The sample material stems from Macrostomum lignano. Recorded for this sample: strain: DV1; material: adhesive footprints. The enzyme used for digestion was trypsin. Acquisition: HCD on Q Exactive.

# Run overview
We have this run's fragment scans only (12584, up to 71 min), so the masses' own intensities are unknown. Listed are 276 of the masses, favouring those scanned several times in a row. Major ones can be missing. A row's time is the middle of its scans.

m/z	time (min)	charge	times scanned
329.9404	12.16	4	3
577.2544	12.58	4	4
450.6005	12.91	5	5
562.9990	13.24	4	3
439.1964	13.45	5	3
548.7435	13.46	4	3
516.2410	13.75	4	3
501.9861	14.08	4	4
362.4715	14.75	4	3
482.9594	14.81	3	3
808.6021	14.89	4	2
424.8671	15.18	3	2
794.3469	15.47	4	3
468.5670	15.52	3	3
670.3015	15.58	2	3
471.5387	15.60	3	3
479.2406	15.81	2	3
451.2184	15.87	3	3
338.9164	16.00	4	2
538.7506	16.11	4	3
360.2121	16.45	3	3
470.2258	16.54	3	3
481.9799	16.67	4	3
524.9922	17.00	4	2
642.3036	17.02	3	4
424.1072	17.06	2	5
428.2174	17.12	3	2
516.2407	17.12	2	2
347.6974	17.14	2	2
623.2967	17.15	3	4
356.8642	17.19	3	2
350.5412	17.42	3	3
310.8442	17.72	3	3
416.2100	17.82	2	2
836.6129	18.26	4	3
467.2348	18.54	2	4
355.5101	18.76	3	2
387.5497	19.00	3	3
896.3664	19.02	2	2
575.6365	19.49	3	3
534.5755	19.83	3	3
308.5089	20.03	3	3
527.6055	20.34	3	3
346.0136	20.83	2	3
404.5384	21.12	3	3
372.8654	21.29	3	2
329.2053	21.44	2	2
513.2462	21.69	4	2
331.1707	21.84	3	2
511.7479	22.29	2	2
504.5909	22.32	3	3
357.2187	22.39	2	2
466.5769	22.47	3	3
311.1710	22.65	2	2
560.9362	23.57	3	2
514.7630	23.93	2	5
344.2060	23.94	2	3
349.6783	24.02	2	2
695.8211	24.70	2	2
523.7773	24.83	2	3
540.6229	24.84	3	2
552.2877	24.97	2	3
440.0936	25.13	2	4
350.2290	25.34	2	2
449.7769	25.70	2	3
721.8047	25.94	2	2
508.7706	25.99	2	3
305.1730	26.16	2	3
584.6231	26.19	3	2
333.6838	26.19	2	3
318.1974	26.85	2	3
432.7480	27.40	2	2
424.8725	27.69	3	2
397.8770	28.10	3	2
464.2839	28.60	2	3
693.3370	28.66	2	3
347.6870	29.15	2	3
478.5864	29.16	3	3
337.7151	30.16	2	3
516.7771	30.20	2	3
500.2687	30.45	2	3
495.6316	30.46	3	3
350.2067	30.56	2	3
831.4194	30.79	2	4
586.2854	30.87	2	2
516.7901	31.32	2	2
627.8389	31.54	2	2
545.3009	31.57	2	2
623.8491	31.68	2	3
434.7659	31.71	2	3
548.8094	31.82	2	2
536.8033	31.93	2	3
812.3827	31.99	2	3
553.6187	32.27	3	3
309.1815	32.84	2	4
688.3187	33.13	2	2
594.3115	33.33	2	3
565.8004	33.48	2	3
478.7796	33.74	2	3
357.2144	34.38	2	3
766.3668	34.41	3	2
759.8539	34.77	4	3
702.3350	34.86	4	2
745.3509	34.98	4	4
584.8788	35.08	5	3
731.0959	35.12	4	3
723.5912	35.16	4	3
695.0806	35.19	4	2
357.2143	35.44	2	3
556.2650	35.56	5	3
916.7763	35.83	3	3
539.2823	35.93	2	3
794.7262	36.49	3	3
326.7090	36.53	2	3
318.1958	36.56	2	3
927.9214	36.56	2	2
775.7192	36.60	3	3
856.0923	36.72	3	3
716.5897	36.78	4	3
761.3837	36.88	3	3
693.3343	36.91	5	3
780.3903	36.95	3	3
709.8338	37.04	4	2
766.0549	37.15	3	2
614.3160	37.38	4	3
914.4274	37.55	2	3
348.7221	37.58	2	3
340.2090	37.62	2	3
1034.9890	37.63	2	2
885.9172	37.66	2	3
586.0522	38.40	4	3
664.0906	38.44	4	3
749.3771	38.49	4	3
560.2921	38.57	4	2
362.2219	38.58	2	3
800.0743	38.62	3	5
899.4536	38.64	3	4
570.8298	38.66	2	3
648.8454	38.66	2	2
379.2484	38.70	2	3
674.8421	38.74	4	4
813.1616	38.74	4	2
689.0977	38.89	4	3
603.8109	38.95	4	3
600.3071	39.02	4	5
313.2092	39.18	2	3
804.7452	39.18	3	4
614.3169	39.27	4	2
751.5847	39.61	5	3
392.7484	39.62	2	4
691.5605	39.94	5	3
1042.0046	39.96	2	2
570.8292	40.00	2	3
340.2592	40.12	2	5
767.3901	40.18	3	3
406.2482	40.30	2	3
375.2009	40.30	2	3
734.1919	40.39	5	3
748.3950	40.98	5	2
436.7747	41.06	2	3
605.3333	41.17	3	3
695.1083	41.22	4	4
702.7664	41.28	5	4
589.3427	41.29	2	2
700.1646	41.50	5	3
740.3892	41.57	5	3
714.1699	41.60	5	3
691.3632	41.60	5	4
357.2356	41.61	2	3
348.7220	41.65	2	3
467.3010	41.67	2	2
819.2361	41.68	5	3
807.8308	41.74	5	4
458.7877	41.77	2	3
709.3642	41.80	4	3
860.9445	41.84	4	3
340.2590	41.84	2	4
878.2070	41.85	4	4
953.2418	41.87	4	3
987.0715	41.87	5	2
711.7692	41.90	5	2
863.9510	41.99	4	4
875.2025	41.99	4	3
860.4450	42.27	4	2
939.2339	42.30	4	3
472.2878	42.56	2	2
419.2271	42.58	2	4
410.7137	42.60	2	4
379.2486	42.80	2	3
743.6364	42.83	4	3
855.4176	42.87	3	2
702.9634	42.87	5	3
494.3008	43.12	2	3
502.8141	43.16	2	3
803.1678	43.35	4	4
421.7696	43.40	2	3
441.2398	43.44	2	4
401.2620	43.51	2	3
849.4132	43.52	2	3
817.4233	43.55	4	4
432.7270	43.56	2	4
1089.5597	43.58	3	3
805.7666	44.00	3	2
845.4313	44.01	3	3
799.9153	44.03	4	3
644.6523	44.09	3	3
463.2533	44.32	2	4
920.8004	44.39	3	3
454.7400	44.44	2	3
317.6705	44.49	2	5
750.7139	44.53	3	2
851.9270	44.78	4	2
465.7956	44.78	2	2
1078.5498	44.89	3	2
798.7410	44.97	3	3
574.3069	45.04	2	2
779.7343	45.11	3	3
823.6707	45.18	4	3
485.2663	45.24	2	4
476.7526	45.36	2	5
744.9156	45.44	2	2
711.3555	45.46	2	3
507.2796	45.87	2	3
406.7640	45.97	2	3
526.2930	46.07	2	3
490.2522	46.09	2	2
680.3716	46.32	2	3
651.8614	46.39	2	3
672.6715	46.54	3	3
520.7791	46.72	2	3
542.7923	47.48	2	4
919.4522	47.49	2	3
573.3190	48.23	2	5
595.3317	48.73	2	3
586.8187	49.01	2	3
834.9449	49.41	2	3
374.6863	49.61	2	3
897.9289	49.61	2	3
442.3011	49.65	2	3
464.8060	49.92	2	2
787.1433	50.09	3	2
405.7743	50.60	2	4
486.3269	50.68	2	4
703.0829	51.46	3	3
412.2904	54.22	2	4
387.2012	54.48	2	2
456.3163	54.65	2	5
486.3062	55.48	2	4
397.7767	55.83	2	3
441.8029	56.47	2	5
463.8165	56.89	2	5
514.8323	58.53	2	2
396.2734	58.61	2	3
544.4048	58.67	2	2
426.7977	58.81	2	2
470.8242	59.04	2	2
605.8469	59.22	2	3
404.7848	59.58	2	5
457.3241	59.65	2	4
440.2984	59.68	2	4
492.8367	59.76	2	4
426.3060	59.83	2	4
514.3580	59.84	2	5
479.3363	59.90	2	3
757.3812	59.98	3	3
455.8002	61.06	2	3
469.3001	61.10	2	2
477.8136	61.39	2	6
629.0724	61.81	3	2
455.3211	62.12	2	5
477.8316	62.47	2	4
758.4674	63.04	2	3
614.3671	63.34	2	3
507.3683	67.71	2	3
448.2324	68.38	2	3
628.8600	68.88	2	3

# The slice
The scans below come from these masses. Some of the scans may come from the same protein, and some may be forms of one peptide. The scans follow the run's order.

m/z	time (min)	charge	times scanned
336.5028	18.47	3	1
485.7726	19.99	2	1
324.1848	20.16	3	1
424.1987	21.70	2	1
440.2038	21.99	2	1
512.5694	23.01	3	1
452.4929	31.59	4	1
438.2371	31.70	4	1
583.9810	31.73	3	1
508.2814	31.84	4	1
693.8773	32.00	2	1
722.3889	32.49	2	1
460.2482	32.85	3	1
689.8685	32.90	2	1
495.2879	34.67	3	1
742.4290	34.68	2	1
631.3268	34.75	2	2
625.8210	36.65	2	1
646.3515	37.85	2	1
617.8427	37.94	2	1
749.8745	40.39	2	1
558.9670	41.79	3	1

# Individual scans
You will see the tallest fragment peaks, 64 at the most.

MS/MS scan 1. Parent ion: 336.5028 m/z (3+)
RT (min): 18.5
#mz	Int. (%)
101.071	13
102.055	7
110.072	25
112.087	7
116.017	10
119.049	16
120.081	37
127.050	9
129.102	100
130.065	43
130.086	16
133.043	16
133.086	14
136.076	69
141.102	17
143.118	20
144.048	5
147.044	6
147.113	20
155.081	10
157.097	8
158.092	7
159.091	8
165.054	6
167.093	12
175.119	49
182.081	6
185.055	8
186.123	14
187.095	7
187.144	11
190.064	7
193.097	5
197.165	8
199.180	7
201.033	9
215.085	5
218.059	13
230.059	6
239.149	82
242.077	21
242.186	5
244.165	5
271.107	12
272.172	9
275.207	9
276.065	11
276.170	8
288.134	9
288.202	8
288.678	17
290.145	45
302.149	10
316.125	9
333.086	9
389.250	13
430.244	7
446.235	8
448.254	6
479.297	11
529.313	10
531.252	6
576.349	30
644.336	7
Candidate peptides: {"VGC[Carbamidomethyl]DPGFKK": "probable"}
From: VWFA domain-containing protein (BOX15_Mlig011403g2, A0A267FF17)
Explained peaks: 120.081 imm. F | 129.102 a2 | 130.086 y1-NH3 | 133.043 imm. C(cam) | 147.113 y1 | 157.097 b2 | 275.207 y2 | 288.678 y5++ | 302.149 internal PGF | 333.086 internal GC[Carbamidomethyl]D | 430.244 internal PGFK | 479.297 y4 | 576.349 y5

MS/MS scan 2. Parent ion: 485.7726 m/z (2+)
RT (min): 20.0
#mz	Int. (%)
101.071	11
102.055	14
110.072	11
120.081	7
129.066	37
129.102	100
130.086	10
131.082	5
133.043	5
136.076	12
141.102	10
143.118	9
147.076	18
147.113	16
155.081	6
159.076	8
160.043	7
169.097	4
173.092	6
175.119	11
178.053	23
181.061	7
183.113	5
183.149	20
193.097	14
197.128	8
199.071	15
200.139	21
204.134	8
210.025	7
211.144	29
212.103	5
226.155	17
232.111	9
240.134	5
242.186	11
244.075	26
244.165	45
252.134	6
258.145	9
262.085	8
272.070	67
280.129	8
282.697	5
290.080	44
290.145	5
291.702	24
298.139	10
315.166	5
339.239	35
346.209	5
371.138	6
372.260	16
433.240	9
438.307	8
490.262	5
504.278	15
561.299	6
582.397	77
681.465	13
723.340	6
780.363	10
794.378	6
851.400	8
Candidate peptides: {"EC[Carbamidomethyl]VPLKPK": "confident"}
From: VWFA domain-containing protein (BOX15_Mlig011403g2, A0A267FF17)
Explained peaks: 102.055 a1 | 129.102 y1-H2O | 130.086 y1-NH3 | 133.043 imm. C(cam) | 147.113 y1 | 226.155 y2-H2O | 244.165 y2 | 262.085 a2 | 272.070 b2-H2O | 290.080 b2 | 291.702 y5++ | 339.239 internal PLK | 371.138 b3-H2O | 372.260 y3 | 438.307 internal VPLK | 582.397 y5 | 681.465 y6

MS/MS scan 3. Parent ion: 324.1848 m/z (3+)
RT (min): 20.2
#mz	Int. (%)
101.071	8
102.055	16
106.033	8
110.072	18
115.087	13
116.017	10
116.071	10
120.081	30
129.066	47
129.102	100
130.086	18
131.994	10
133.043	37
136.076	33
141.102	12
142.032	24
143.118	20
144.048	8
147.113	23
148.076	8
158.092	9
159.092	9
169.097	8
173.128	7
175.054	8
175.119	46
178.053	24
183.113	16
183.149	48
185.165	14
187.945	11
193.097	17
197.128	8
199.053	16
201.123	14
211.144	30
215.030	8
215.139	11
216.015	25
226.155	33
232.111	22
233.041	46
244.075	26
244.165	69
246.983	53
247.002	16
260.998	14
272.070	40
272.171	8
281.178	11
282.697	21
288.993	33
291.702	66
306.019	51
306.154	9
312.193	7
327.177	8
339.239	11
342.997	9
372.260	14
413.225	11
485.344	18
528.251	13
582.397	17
The same neutral mass as scan 2, at another charge and at about the same time. The peaks in common include scan 2's y1, y2, y3, y5 and y5++.
Candidate peptides: {"EC[Carbamidomethyl]VPLKPK": "confident"}
From: VWFA domain-containing protein (BOX15_Mlig011403g2, A0A267FF17)
Explained peaks: 102.055 a1 | 129.102 y1-H2O | 130.086 y1-NH3 | 133.043 imm. C(cam) | 147.113 y1 | 226.155 y2-H2O | 244.165 y2 | 272.070 b2-H2O | 291.702 y5++ | 339.239 internal PLK | 372.260 y3 | 485.344 y4 | 582.397 y5

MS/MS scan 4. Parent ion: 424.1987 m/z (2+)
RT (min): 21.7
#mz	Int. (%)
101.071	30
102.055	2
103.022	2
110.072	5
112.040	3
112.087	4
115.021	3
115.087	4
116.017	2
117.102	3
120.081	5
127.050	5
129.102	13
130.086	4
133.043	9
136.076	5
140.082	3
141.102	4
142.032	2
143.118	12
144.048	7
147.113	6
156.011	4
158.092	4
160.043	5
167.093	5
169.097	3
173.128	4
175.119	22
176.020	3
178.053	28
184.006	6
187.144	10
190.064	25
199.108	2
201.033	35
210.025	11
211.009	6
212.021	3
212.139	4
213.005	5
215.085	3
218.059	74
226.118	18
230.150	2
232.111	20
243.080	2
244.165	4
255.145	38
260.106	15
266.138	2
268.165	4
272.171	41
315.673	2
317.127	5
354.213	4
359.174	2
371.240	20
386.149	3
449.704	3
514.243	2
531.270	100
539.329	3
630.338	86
Candidate peptides: {"GC[Carbamidomethyl]VC[Carbamidomethyl]VPR": "confident"}
From: VWFA domain-containing protein (BOX15_Mlig011403g2, A0A267FF17)
Explained peaks: 112.087 imm. R-NH3 | 133.043 imm. C(cam) | 158.092 y1-NH3 | 175.119 y1 | 190.064 a2 | 218.059 b2 | 232.111 internal C[Carbamidomethyl]V-CO | 255.145 y2-NH3 | 260.106 internal C[Carbamidomethyl]V | 266.138 y4++ | 272.171 y2 | 315.673 y5++ | 317.127 b3 | 354.213 y3-NH3 | 359.174 internal VC[Carbamidomethyl]V | 371.240 y3 | 514.243 y4-NH3 | 531.270 y4 | 630.338 y5

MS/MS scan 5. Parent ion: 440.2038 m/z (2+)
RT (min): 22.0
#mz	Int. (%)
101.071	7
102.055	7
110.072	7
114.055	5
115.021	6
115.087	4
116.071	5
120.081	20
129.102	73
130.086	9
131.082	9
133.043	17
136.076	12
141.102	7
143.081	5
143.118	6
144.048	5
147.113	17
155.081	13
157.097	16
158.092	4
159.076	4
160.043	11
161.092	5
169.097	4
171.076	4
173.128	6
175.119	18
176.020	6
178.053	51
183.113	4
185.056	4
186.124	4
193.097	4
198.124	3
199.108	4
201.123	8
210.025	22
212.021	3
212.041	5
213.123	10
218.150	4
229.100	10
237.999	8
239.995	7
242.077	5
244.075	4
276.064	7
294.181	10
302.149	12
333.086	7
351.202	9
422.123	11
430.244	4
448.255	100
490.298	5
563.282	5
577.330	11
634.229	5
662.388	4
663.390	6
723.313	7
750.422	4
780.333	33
Compared with scan 1, the neutral mass is about 128.09 Da lighter. Shared peaks include scan 1's b2 and y1. Shifted by that mass: scan 1's y4 to 351.202 (y3 here), y5 to 448.255 (y4 here).
Candidate peptides: {"VGC[Carbamidomethyl]DPGFK": "confident"}
From: VWFA domain-containing protein (BOX15_Mlig011403g2, A0A267FF17)
Explained peaks: 120.081 imm. F | 129.102 a2 | 130.086 y1-NH3 | 133.043 imm. C(cam) | 147.113 y1 | 155.081 internal PG | 157.097 b2 | 276.064 internal C[Carbamidomethyl]D | 294.181 y2 | 302.149 internal PGF | 333.086 internal GC[Carbamidomethyl]D | 351.202 y3 | 430.244 y4-H2O | 448.255 y4 | 563.282 y5 | 723.313 y6 | 780.333 y7

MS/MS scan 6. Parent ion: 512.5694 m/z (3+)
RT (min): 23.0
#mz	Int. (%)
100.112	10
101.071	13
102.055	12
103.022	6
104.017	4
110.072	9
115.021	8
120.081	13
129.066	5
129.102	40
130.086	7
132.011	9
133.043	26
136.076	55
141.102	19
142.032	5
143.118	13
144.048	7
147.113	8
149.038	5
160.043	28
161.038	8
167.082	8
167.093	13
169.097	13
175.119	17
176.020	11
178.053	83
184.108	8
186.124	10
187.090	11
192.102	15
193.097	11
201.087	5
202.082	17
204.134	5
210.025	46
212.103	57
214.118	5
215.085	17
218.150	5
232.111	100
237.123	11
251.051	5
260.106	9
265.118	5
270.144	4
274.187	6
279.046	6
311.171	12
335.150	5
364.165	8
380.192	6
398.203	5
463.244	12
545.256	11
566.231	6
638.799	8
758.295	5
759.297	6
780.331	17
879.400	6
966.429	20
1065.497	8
Candidate peptides: {"C[Carbamidomethyl]VPNVSVSDDC[Carbamidomethyl]RK": "confident"}
From: VWFA domain-containing protein (BOX15_Mlig011403g2, A0A267FF17)
Explained peaks: 129.102 y1-H2O | 130.086 y1-NH3 | 133.043 a1 | 147.113 y1 | 232.111 a2 | 260.106 b2 | 311.171 internal VPN | 398.203 internal PNVS | 463.244 y3 | 638.799 y11++ | 780.331 y6 | 879.400 y7 | 966.429 y8 | 1065.497 y9

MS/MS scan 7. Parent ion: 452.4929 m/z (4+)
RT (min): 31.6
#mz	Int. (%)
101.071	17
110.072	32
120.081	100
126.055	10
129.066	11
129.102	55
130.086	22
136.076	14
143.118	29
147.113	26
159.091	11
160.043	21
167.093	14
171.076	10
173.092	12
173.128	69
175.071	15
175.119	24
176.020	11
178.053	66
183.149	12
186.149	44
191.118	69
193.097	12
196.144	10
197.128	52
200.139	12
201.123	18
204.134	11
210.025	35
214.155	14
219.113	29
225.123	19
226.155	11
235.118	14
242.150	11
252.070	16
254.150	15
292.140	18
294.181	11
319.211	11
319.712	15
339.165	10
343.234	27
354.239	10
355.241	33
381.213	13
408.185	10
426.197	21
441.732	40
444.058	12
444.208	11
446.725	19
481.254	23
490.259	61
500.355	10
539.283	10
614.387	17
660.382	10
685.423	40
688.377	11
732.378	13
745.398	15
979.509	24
Candidate peptides: {"QLDSIATVPHGIH[Carbamidomethyl]SFK": "likely"}
From: a variant or close relative of VWFA domain-containing protein (BOX15_Mlig011403g2, A0A267FF17), if the peptide is right
Explained peaks: 101.071 a1 | 110.072 imm. H | 120.081 imm. F | 129.102 y1-H2O | 130.086 y1-NH3 | 147.113 y1 | 214.155 a2 | 225.123 b2-NH3 | 242.150 b2 | 292.140 internal PHG | 294.181 y2 | 339.165 b3-H2O | 381.213 y3 | 426.197 b4-H2O | 441.732 y7++ | 444.208 b4 | 481.254 y8-H2O++ | 490.259 y8++ | 539.283 b5-H2O | 688.377 y5 | 745.398 y6 | 979.509 y8

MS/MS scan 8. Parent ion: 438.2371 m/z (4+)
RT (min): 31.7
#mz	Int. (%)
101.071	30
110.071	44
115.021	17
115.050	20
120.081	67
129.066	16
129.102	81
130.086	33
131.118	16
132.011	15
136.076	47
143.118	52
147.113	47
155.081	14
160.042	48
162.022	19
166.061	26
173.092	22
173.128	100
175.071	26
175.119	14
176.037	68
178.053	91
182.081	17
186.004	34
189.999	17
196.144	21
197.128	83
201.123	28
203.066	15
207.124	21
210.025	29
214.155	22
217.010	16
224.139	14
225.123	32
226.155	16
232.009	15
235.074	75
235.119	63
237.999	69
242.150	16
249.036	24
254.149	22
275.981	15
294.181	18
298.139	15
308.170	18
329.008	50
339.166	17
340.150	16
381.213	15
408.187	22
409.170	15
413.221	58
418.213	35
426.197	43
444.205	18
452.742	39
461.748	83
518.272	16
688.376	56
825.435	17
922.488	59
Candidate peptides: {"QLDSIATVPHGIHSFK": "confident"}
From: a variant or close relative of VWFA domain-containing protein (BOX15_Mlig011403g2, A0A267FF17)
Explained peaks: 101.071 a1 | 110.071 imm. H | 120.081 imm. F | 129.102 y1-H2O | 130.086 y1-NH3 | 147.113 y1 | 214.155 a2 | 224.139 b2-H2O | 225.123 b2-NH3 | 242.150 b2 | 294.181 y2 | 308.170 y8+++ | 339.166 b3-H2O | 340.150 b3-NH3 | 381.213 y3 | 413.221 y7++ | 426.197 b4-H2O | 444.205 b4 | 452.742 y8-H2O++ | 461.748 y8++ | 518.272 y4 | 688.376 y6 | 825.435 y7 | 922.488 y8

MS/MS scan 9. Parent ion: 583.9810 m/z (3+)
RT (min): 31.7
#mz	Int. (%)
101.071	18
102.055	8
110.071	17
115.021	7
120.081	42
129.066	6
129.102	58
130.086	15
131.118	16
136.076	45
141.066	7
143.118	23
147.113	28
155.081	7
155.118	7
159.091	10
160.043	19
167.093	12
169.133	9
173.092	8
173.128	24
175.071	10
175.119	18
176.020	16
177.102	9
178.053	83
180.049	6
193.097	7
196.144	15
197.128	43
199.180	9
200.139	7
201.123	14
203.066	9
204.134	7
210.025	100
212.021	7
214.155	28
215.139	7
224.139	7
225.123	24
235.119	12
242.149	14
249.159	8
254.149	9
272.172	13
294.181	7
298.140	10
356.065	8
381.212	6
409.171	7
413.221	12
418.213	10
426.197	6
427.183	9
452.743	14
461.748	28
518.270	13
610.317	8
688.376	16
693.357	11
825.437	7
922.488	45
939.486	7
Same neutral mass as scan 8, at another charge and at about the same time. Shared peaks include that scan's y2, y3, y4, y6, y7, y7++, y8 and y8++.
Candidate peptides: {"QLDSIATVPHGIHSFK": "confident"}
From: a variant or close relative of VWFA domain-containing protein (BOX15_Mlig011403g2, A0A267FF17)
Explained peaks: 101.071 a1 | 110.071 imm. H | 120.081 imm. F | 129.102 y1-H2O | 130.086 y1-NH3 | 147.113 y1 | 214.155 a2 | 224.139 b2-H2O | 225.123 b2-NH3 | 242.149 b2 | 294.181 y2 | 381.212 y3 | 413.221 y7++ | 426.197 b4-H2O | 427.183 b4-NH3 | 452.743 y8-H2O++ | 461.748 y8++ | 518.270 y4 | 610.317 b6-H2O | 688.376 y6 | 825.437 y7 | 922.488 y8

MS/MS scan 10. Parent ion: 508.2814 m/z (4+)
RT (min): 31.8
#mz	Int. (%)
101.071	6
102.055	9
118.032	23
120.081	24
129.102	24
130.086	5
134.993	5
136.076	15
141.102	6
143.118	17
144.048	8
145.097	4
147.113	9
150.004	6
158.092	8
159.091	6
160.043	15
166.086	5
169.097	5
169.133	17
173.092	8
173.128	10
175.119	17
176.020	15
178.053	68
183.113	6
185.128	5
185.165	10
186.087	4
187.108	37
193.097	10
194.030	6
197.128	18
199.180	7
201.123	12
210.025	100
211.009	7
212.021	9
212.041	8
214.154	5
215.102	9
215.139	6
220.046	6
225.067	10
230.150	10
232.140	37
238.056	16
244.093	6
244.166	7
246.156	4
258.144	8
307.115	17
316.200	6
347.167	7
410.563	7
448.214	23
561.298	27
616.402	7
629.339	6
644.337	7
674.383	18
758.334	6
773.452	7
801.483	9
Candidate peptides: {"AN[Deamidated]GHRPEAKPVVVLLTDGR": "likely"}
From: VWFA domain-containing protein (BOX15_Mlig011403g2, A0A267FF17), if the peptide is right
Explained peaks: 102.055 imm. E | 158.092 y1-NH3 | 175.119 y1 | 232.140 y2 | 244.093 b3 | 347.167 y3 | 448.214 y4 | 561.298 y5 | 629.339 b12++ | 674.383 y6 | 773.452 y7

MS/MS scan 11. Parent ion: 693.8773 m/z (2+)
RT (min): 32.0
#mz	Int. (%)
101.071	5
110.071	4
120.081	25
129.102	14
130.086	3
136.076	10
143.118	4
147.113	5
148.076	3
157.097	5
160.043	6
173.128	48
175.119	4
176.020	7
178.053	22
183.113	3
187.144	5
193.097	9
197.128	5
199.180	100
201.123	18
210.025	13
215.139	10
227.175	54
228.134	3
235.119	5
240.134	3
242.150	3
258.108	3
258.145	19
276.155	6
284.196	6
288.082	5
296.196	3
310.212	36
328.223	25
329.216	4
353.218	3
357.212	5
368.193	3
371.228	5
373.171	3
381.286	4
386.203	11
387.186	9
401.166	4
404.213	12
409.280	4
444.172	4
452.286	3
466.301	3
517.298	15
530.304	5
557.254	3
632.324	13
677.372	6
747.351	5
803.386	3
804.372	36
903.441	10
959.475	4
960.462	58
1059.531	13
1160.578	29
Candidate peptides: {"IITVGVGDDIQEK": "confident"}
From: a variant or close relative of VWFA domain-containing protein (BOX15_Mlig011403g2, A0A267FF17)
Explained peaks: 101.071 imm. Q | 129.102 y1-H2O | 130.086 y1-NH3 | 147.113 y1 | 157.097 internal VG | 173.128 internal TV-CO | 183.113 internal TV-H2O | 187.144 internal IT-CO | 197.128 internal IT-H2O | 199.180 a2 | 201.123 internal TV | 215.139 internal IT | 227.175 b2 | 242.150 internal IQ | 258.108 internal QE | 258.145 y2-H2O | 276.155 y2 | 288.082 internal GDD | 310.212 b3-H2O | 328.223 b3 | 357.212 internal TVGV | 371.228 internal ITVG | 386.203 y3-H2O | 387.186 y3-NH3 | 401.166 internal GDDI | 404.213 y3 | 409.280 b4-H2O | 466.301 b5-H2O | 517.298 y4 | 632.324 y5 | 747.351 y6 | 804.372 y7 | 903.441 y8 | 960.462 y9 | 1059.531 y10 | 1160.578 y11

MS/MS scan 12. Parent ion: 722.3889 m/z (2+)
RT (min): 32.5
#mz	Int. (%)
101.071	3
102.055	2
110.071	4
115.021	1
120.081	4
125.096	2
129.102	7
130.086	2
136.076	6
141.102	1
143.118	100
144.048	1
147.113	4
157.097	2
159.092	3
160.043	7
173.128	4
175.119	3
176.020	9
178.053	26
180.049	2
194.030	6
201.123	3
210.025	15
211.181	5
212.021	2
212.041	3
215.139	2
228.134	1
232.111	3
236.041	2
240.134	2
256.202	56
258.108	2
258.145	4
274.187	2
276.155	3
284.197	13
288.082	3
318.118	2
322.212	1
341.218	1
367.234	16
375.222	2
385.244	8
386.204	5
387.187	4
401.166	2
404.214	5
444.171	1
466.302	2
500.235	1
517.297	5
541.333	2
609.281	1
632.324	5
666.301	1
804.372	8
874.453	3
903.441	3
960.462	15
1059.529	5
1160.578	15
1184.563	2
Against scan 11, the neutral mass is about 57.02 Da heavier. The peaks in common include scan 11's y3, y4, y5, y7, y8, y9, y10 and y11. Moved by the same mass: scan 11's b2 to 284.197, b3 to 385.244.
Candidate peptides: {"[Carbamidomethyl]-IITVGVGDDIQEK": "likely"}
From: a variant or close relative of VWFA domain-containing protein (BOX15_Mlig011403g2, A0A267FF17), if the peptide is right
Explained peaks: 101.071 imm. Q | 102.055 imm. E | 129.102 y1-H2O | 130.086 y1-NH3 | 143.118 a1 | 147.113 y1 | 157.097 internal VG | 173.128 internal TV-CO | 201.123 internal TV | 215.139 internal IT | 256.202 a2 | 258.108 internal QE | 258.145 y2-H2O | 276.155 y2 | 284.197 b2 | 288.082 internal GDD | 367.234 b3-H2O | 385.244 b3 | 386.204 y3-H2O | 387.187 y3-NH3 | 401.166 internal GDDI | 404.214 y3 | 466.302 b4-H2O | 517.297 y4 | 541.333 b5 | 632.324 y5 | 804.372 y7 | 903.441 y8 | 960.462 y9 | 1059.529 y10 | 1160.578 y11

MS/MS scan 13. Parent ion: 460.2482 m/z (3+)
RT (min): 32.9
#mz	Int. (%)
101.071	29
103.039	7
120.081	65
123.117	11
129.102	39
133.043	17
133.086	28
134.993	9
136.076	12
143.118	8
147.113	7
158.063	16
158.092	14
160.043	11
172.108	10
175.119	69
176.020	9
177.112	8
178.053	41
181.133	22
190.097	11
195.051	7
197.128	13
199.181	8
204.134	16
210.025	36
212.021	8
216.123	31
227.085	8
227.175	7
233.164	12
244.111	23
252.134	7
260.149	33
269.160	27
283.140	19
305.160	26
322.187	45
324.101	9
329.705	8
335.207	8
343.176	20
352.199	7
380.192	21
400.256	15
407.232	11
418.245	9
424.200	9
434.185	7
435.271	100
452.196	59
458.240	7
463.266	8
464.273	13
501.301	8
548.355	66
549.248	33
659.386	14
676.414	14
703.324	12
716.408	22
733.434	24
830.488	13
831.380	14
Candidate peptides: {"KYC[Carbamidomethyl]PPGQILFR": "confident"}
From: VWFA domain-containing protein (BOX15_Mlig011403g2, A0A267FF17)
Explained peaks: 101.071 imm. Q | 120.081 imm. F | 133.043 imm. C(cam) | 136.076 imm. Y | 158.092 y1-NH3 | 175.119 y1 | 199.181 internal IL-CO | 227.175 internal IL | 252.134 internal PPG | 283.140 internal PGQ | 305.160 y2-NH3 | 322.187 y2 | 324.101 internal YC[Carbamidomethyl] | 380.192 internal PPGQ | 407.232 y7-NH3++ | 418.245 y3-NH3 | 424.200 a3 | 434.185 b3-H2O | 435.271 y3 | 452.196 b3 | 464.273 y8++ | 548.355 y4 | 549.248 b4 | 659.386 y5-NH3 | 676.414 y5 | 703.324 b6 | 716.408 y6-NH3 | 733.434 y6 | 830.488 y7 | 831.380 b7

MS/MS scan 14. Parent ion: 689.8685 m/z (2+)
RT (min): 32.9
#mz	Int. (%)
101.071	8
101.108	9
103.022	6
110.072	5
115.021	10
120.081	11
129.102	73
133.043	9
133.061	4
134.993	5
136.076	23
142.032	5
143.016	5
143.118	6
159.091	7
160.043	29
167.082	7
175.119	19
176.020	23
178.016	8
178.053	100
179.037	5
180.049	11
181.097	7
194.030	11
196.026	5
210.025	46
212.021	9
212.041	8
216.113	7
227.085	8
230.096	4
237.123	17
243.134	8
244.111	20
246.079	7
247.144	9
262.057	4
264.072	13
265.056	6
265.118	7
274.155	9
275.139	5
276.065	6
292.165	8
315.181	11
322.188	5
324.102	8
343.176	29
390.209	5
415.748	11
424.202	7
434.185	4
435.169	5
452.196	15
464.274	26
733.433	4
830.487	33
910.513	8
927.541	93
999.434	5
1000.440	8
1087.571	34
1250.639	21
The same neutral mass as scan 13, in a different charge state and at about the same time. Recurring here: scan 13's b3, y1, y2, y6, y7 and y8++.
Candidate peptides: {"KYC[Carbamidomethyl]PPGQILFR": "confident"}
From: VWFA domain-containing protein (BOX15_Mlig011403g2, A0A267FF17)
Explained peaks: 101.071 imm. Q | 101.108 a1 | 120.081 imm. F | 133.043 imm. C(cam) | 136.076 imm. Y | 175.119 y1 | 274.155 b2-H2O | 275.139 b2-NH3 | 292.165 b2 | 322.188 y2 | 415.748 y7++ | 424.202 a3 | 434.185 b3-H2O | 435.169 b3-NH3 | 452.196 b3 | 464.274 y8++ | 733.433 y6 | 830.487 y7 | 910.513 y8-NH3 | 927.541 y8 | 1087.571 y9 | 1250.639 y10

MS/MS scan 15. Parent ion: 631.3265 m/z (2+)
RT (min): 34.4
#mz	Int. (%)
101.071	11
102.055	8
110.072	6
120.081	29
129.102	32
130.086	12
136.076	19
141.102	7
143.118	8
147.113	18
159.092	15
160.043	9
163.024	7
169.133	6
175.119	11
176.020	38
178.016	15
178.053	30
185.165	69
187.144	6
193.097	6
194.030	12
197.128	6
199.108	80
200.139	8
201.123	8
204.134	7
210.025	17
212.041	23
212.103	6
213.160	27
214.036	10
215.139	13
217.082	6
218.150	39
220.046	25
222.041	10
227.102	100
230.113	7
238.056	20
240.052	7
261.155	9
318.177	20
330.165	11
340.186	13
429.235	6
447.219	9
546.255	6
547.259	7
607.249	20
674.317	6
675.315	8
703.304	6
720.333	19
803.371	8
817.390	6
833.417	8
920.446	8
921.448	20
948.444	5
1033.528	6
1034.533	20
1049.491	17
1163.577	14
Candidate peptides: {"VITDILC[Carbamidomethyl]E[Carbamidomethyl]GGK": "likely"}
From: VWFA domain-containing protein (BOX15_Mlig011403g2, A0A267FF17), if the peptide is right
Explained peaks: 129.102 y1-H2O | 130.086 y1-NH3 | 147.113 y1 | 185.165 a2 | 204.134 y2 | 213.160 b2 | 261.155 y3 | 330.165 internal ITD | 429.235 b4 | 447.219 y4 | 607.249 y5 | 703.304 y6-NH3 | 720.333 y6 | 833.417 y7 | 948.444 y8 | 1049.491 y9

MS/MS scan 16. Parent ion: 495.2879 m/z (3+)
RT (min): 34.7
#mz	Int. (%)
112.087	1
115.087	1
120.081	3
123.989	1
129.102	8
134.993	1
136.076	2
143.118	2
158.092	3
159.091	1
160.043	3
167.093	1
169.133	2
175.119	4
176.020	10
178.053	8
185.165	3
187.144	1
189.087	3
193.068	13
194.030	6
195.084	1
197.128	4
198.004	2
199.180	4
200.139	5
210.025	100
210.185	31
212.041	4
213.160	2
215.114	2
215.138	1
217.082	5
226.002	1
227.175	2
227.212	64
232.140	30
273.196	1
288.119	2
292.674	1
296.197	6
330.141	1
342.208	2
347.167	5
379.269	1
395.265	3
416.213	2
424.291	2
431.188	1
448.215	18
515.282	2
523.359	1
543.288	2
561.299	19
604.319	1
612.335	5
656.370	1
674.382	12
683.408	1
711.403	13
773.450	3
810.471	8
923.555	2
Candidate peptides: {"SEAKPVVVLLTDGR": "confident"}
From: a variant or close relative of VWFA domain-containing protein (BOX15_Mlig011403g2, A0A267FF17)
Explained peaks: 112.087 imm. R-NH3 | 158.092 y1-NH3 | 175.119 y1 | 189.087 a2 | 215.114 y2-NH3 | 217.082 b2 | 232.140 y2 | 288.119 b3 | 296.197 internal PVV | 330.141 y3-NH3 | 347.167 y3 | 395.265 internal PVVV | 416.213 b4 | 424.291 internal KPVV | 431.188 y4-NH3 | 448.215 y4 | 543.288 y5-H2O | 561.299 y5 | 612.335 b6 | 656.370 y6-H2O | 674.382 y6 | 683.408 a7 | 711.403 b7 | 773.450 y7 | 810.471 b8 | 923.555 b9

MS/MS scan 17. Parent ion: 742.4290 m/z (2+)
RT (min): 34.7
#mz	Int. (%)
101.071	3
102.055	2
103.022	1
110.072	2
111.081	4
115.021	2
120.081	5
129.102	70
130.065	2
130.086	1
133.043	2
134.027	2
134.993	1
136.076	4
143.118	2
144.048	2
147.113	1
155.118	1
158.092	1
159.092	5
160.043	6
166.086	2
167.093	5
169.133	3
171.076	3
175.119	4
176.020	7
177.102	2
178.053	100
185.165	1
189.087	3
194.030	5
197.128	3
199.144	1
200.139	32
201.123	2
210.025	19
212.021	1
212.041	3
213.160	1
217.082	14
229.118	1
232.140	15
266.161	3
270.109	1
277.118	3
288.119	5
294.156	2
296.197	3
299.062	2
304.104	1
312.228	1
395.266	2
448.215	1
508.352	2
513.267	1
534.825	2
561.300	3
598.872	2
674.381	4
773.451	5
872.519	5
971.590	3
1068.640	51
Same neutral mass as scan 16, at another charge and at about the same time. The peaks in common include that scan's b2, b3, y1, y2, y4, y5, y6 and y7.
Candidate peptides: {"SEAKPVVVLLTDGR": "confident"}
From: a variant or close relative of VWFA domain-containing protein (BOX15_Mlig011403g2, A0A267FF17)
Explained peaks: 102.055 imm. E | 158.092 y1-NH3 | 175.119 y1 | 189.087 a2 | 217.082 b2 | 232.140 y2 | 270.109 b3-H2O | 288.119 b3 | 296.197 internal PVV | 312.228 internal VVL | 395.266 internal PVVV | 448.215 y4 | 508.352 internal PVVVL | 513.267 b5 | 534.825 y10++ | 561.300 y5 | 598.872 y11++ | 674.381 y6 | 773.451 y7 | 872.519 y8 | 971.590 y9 | 1068.640 y10

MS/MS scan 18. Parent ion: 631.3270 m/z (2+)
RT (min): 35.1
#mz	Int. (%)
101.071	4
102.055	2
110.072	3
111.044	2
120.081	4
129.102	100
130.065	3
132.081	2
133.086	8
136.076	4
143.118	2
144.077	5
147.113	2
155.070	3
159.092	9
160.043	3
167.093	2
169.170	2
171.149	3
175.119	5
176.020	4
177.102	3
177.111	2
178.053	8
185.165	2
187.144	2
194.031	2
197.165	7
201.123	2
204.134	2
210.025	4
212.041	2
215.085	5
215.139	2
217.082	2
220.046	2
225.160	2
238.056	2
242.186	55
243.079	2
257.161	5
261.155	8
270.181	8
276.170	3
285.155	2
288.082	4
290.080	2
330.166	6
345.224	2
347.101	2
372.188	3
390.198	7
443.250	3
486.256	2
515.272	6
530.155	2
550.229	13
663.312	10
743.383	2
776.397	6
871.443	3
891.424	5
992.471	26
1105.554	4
Candidate peptides: {"[Carbamidomethyl]-VITDILC[Carbamidomethyl]EGGK": "probable"}
From: VWFA domain-containing protein (BOX15_Mlig011403g2, A0A267FF17)
Explained peaks: 102.055 imm. E | 129.102 a1 | 147.113 y1 | 187.144 internal IT-CO | 204.134 y2 | 215.139 internal IT | 217.082 internal TD | 242.186 a2 | 261.155 y3 | 270.181 b2 | 290.080 internal C[Carbamidomethyl]E | 330.166 internal ITD | 347.101 internal C[Carbamidomethyl]EG | 372.188 y4-H2O | 390.198 y4 | 443.250 internal ITDI | 486.256 b4 | 550.229 y5 | 663.312 y6 | 776.397 y7 | 891.424 y8 | 992.471 y9 | 1105.554 y10

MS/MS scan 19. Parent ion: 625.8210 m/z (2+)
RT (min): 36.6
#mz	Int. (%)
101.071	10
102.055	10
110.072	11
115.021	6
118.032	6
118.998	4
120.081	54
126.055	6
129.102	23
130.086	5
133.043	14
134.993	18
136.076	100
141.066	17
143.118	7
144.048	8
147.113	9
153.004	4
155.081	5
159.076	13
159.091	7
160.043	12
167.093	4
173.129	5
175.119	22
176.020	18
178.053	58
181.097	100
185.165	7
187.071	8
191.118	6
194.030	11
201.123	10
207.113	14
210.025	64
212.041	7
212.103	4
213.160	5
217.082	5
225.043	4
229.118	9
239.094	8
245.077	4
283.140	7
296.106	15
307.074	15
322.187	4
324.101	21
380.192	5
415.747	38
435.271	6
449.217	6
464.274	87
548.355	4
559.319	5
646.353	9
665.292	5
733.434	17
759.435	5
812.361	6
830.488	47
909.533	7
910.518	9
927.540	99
Relative to scan 14, the neutral mass is about 128.10 Da lighter. The peaks in common include that scan's y1, y2, y6, y7, y7++, y8 and y8++. Moved by the same mass: that scan's b3 to 324.101 (b2 here).
Candidate peptides: {"YC[Carbamidomethyl]PPGQILFR": "confident"}
From: VWFA domain-containing protein (BOX15_Mlig011403g2, A0A267FF17)
Explained peaks: 101.071 imm. Q | 120.081 imm. F | 133.043 imm. C(cam) | 136.076 imm. Y | 155.081 internal PG | 175.119 y1 | 283.140 internal PGQ | 296.106 a2 | 322.187 y2 | 324.101 b2 | 380.192 internal PPGQ | 415.747 y7++ | 435.271 y3 | 464.274 y8++ | 548.355 y4 | 733.434 y6 | 830.488 y7 | 910.518 y8-NH3 | 927.540 y8

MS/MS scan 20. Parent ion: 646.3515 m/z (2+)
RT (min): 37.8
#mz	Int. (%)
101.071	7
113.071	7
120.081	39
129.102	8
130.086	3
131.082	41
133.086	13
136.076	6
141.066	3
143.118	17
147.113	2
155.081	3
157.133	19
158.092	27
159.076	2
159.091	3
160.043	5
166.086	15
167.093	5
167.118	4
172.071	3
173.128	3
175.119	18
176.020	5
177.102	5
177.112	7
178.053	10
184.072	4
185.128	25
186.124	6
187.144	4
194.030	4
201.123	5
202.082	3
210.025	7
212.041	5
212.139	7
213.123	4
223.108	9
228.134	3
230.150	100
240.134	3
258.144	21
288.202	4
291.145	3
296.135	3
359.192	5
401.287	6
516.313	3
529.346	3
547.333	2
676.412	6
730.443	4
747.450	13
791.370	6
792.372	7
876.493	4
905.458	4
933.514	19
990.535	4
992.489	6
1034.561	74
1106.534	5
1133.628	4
Candidate peptides: {"[Carbamidomethyl]-TVTGEAFQLIR": "likely"}
From: VWFA domain-containing protein (BOX15_Mlig011403g2, A0A267FF17), if the peptide is right
Explained peaks: 101.071 imm. Q | 120.081 imm. F | 131.082 a1 | 158.092 y1-NH3 | 159.076 b1 | 173.128 internal VT-CO | 175.119 y1 | 201.123 internal VT | 230.150 a2 | 240.134 b2-H2O | 258.144 b2 | 288.202 y2 | 359.192 b3 | 401.287 y3 | 529.346 y4 | 676.412 y5 | 747.450 y6 | 876.493 y7 | 933.514 y8 | 1034.561 y9 | 1133.628 y10

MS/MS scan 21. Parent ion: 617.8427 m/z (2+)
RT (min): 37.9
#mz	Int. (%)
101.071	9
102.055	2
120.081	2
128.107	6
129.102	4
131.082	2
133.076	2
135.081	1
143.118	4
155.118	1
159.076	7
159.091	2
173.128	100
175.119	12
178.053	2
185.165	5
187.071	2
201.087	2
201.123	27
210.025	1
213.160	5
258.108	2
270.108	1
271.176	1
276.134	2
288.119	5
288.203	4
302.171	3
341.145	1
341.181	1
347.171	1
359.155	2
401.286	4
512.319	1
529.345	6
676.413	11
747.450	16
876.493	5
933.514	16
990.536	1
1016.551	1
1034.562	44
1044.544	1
Candidate peptides: {"TVTGEAFQLIR": "confident"}
From: VWFA domain-containing protein (BOX15_Mlig011403g2, A0A267FF17)
Explained peaks: 101.071 imm. Q | 102.055 imm. E | 120.081 imm. F | 131.082 internal TG-CO | 159.076 internal TG | 173.128 a2 | 175.119 y1 | 187.071 internal GE | 201.087 internal EA | 201.123 b2 | 258.108 internal GEA | 270.108 internal TGE-H2O | 271.176 y2-NH3 | 276.134 internal FQ | 288.119 internal TGE | 288.203 y2 | 302.171 b3 | 341.181 b4-H2O | 347.171 internal AFQ | 359.155 internal TGEA | 401.286 y3 | 512.319 y4-NH3 | 529.345 y4 | 676.413 y5 | 747.450 y6 | 876.493 y7 | 933.514 y8 | 1016.551 y9-H2O | 1034.562 y9

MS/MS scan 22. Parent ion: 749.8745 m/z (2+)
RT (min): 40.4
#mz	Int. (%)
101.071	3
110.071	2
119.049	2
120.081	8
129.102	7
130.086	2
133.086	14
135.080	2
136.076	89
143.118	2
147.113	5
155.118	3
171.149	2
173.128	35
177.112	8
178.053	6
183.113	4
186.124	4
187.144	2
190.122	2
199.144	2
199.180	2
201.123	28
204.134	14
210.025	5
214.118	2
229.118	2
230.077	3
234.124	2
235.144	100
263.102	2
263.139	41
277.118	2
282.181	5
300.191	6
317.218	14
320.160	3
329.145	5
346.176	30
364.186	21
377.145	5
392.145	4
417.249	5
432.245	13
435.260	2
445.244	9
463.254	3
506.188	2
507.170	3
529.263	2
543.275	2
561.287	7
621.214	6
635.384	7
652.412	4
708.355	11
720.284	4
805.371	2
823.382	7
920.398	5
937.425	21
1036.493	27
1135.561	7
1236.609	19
Candidate peptides: {"YVTVVNDFEDLGK": "confident"}
From: VWFA domain-containing protein (BOX15_Mlig011403g2, A0A267FF17)
Explained peaks: 120.081 imm. F | 129.102 y1-H2O | 130.086 y1-NH3 | 136.076 imm. Y | 147.113 y1 | 171.149 internal VV-CO | 173.128 internal VT-CO | 183.113 internal VT-H2O | 186.124 y2-H2O | 199.144 internal VV | 201.123 internal VT | 204.134 y2 | 214.118 internal VN | 229.118 internal DL | 230.077 internal ND | 235.144 a2 | 263.102 internal DF | 263.139 b2 | 277.118 internal FE | 300.191 y3-NH3 | 317.218 y3 | 329.145 internal VND | 346.176 b3-H2O | 364.186 b3 | 377.145 internal NDF | 392.145 internal DFE | 432.245 y4 | 435.260 a4 | 445.244 b4-H2O | 463.254 b4 | 506.188 internal NDFE | 507.170 internal DFED | 543.275 y5-H2O | 561.287 y5 | 708.355 y6 | 805.371 y7-H2O | 823.382 y7 | 920.398 y8-NH3 | 937.425 y8 | 1036.493 y9 | 1135.561 y10 | 1236.609 y11

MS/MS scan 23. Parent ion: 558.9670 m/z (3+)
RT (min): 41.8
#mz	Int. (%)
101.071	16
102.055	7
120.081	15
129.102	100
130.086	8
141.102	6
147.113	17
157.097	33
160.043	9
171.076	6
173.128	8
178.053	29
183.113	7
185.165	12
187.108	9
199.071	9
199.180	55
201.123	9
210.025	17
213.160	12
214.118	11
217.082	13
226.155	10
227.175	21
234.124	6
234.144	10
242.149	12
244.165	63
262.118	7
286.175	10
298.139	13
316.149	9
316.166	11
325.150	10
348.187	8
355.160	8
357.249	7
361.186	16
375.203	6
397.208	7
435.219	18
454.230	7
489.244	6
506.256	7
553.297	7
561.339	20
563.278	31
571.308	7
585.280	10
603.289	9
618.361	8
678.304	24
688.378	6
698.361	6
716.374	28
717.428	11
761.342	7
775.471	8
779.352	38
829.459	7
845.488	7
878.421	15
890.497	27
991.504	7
Candidate peptides: {"GVESVVILVTDGASNSK": "confident"}
From: a variant or close relative of VWFA domain-containing protein (BOX15_Mlig011403g2, A0A267FF17)
Explained peaks: 102.055 imm. E | 129.102 a2 | 130.086 y1-NH3 | 147.113 y1 | 157.097 b2 | 234.144 y2 | 286.175 internal SVV | 298.139 internal VES-H2O | 316.149 internal VES | 348.187 y3 | 355.160 b4-H2O | 435.219 y4 | 454.230 b5-H2O | 506.256 y5 | 553.297 precursor-NH3+++ | 563.278 y6 | 571.308 b6 | 678.304 y7 | 761.342 y8-H2O | 779.352 y8 | 878.421 y9 | 991.504 y10
Probably mixed in: IRAM[Oxidation]DLINIMVQLK (3+, m/z 558.65): 603.289 b5 | 618.361 y5 | 716.374 b6 | 829.459 b7 | 845.488 y7

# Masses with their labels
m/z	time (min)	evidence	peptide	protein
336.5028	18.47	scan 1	VGC[Carbamidomethyl]DPGFKK	VWFA domain-containing protein (A0A267FF17)
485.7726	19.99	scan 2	EC[Carbamidomethyl]VPLKPK	VWFA domain-containing protein (A0A267FF17)
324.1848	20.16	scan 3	EC[Carbamidomethyl]VPLKPK	VWFA domain-containing protein (A0A267FF17)
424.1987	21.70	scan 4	GC[Carbamidomethyl]VC[Carbamidomethyl]VPR	VWFA domain-containing protein (A0A267FF17)
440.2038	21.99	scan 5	VGC[Carbamidomethyl]DPGFK	VWFA domain-containing protein (A0A267FF17)
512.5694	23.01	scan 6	C[Carbamidomethyl]VPNVSVSDDC[Carbamidomethyl]RK	VWFA domain-containing protein (A0A267FF17)
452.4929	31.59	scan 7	QLDSIATVPHGIH[Carbamidomethyl]SFK (uncertain)	a variant or close relative of VWFA domain-containing protein (A0A267FF17), if the peptide is right
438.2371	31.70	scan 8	QLDSIATVPHGIHSFK	a variant or close relative of VWFA domain-containing protein (A0A267FF17)
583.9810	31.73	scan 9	QLDSIATVPHGIHSFK	a variant or close relative of VWFA domain-containing protein (A0A267FF17)
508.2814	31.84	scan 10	AN[Deamidated]GHRPEAKPVVVLLTDGR (uncertain)	VWFA domain-containing protein (A0A267FF17), if the peptide is right
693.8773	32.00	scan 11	IITVGVGDDIQEK	a variant or close relative of VWFA domain-containing protein (A0A267FF17)
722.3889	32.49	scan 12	[Carbamidomethyl]-IITVGVGDDIQEK (uncertain)	a variant or close relative of VWFA domain-containing protein (A0A267FF17), if the peptide is right
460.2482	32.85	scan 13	KYC[Carbamidomethyl]PPGQILFR	VWFA domain-containing protein (A0A267FF17)
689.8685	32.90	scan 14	KYC[Carbamidomethyl]PPGQILFR	VWFA domain-containing protein (A0A267FF17)
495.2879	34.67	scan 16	SEAKPVVVLLTDGR	a variant or close relative of VWFA domain-containing protein (A0A267FF17)
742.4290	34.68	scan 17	SEAKPVVVLLTDGR	a variant or close relative of VWFA domain-containing protein (A0A267FF17)
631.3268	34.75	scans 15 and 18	[Carbamidomethyl]-VITDILC[Carbamidomethyl]EGGK	VWFA domain-containing protein (A0A267FF17)
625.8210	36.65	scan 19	YC[Carbamidomethyl]PPGQILFR	VWFA domain-containing protein (A0A267FF17)
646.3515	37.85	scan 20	[Carbamidomethyl]-TVTGEAFQLIR (uncertain)	VWFA domain-containing protein (A0A267FF17), if the peptide is right
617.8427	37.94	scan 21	TVTGEAFQLIR	VWFA domain-containing protein (A0A267FF17)
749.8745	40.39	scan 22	YVTVVNDFEDLGK	VWFA domain-containing protein (A0A267FF17)
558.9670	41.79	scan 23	GVESVVILVTDGASNSK	a variant or close relative of VWFA domain-containing protein (A0A267FF17)

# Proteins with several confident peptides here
- Scans 1, 2, 3, 4, 5, 6, 8, 9, 11, 13, 14, 16, 17, 18, 19, 21, 22 and 23: 14 peptides of VWFA domain-containing protein (BOX15_Mlig011403g2, A0A267FF17) or of its close relatives. Scans 7, 10, 12, 15 and 20 may belong here too.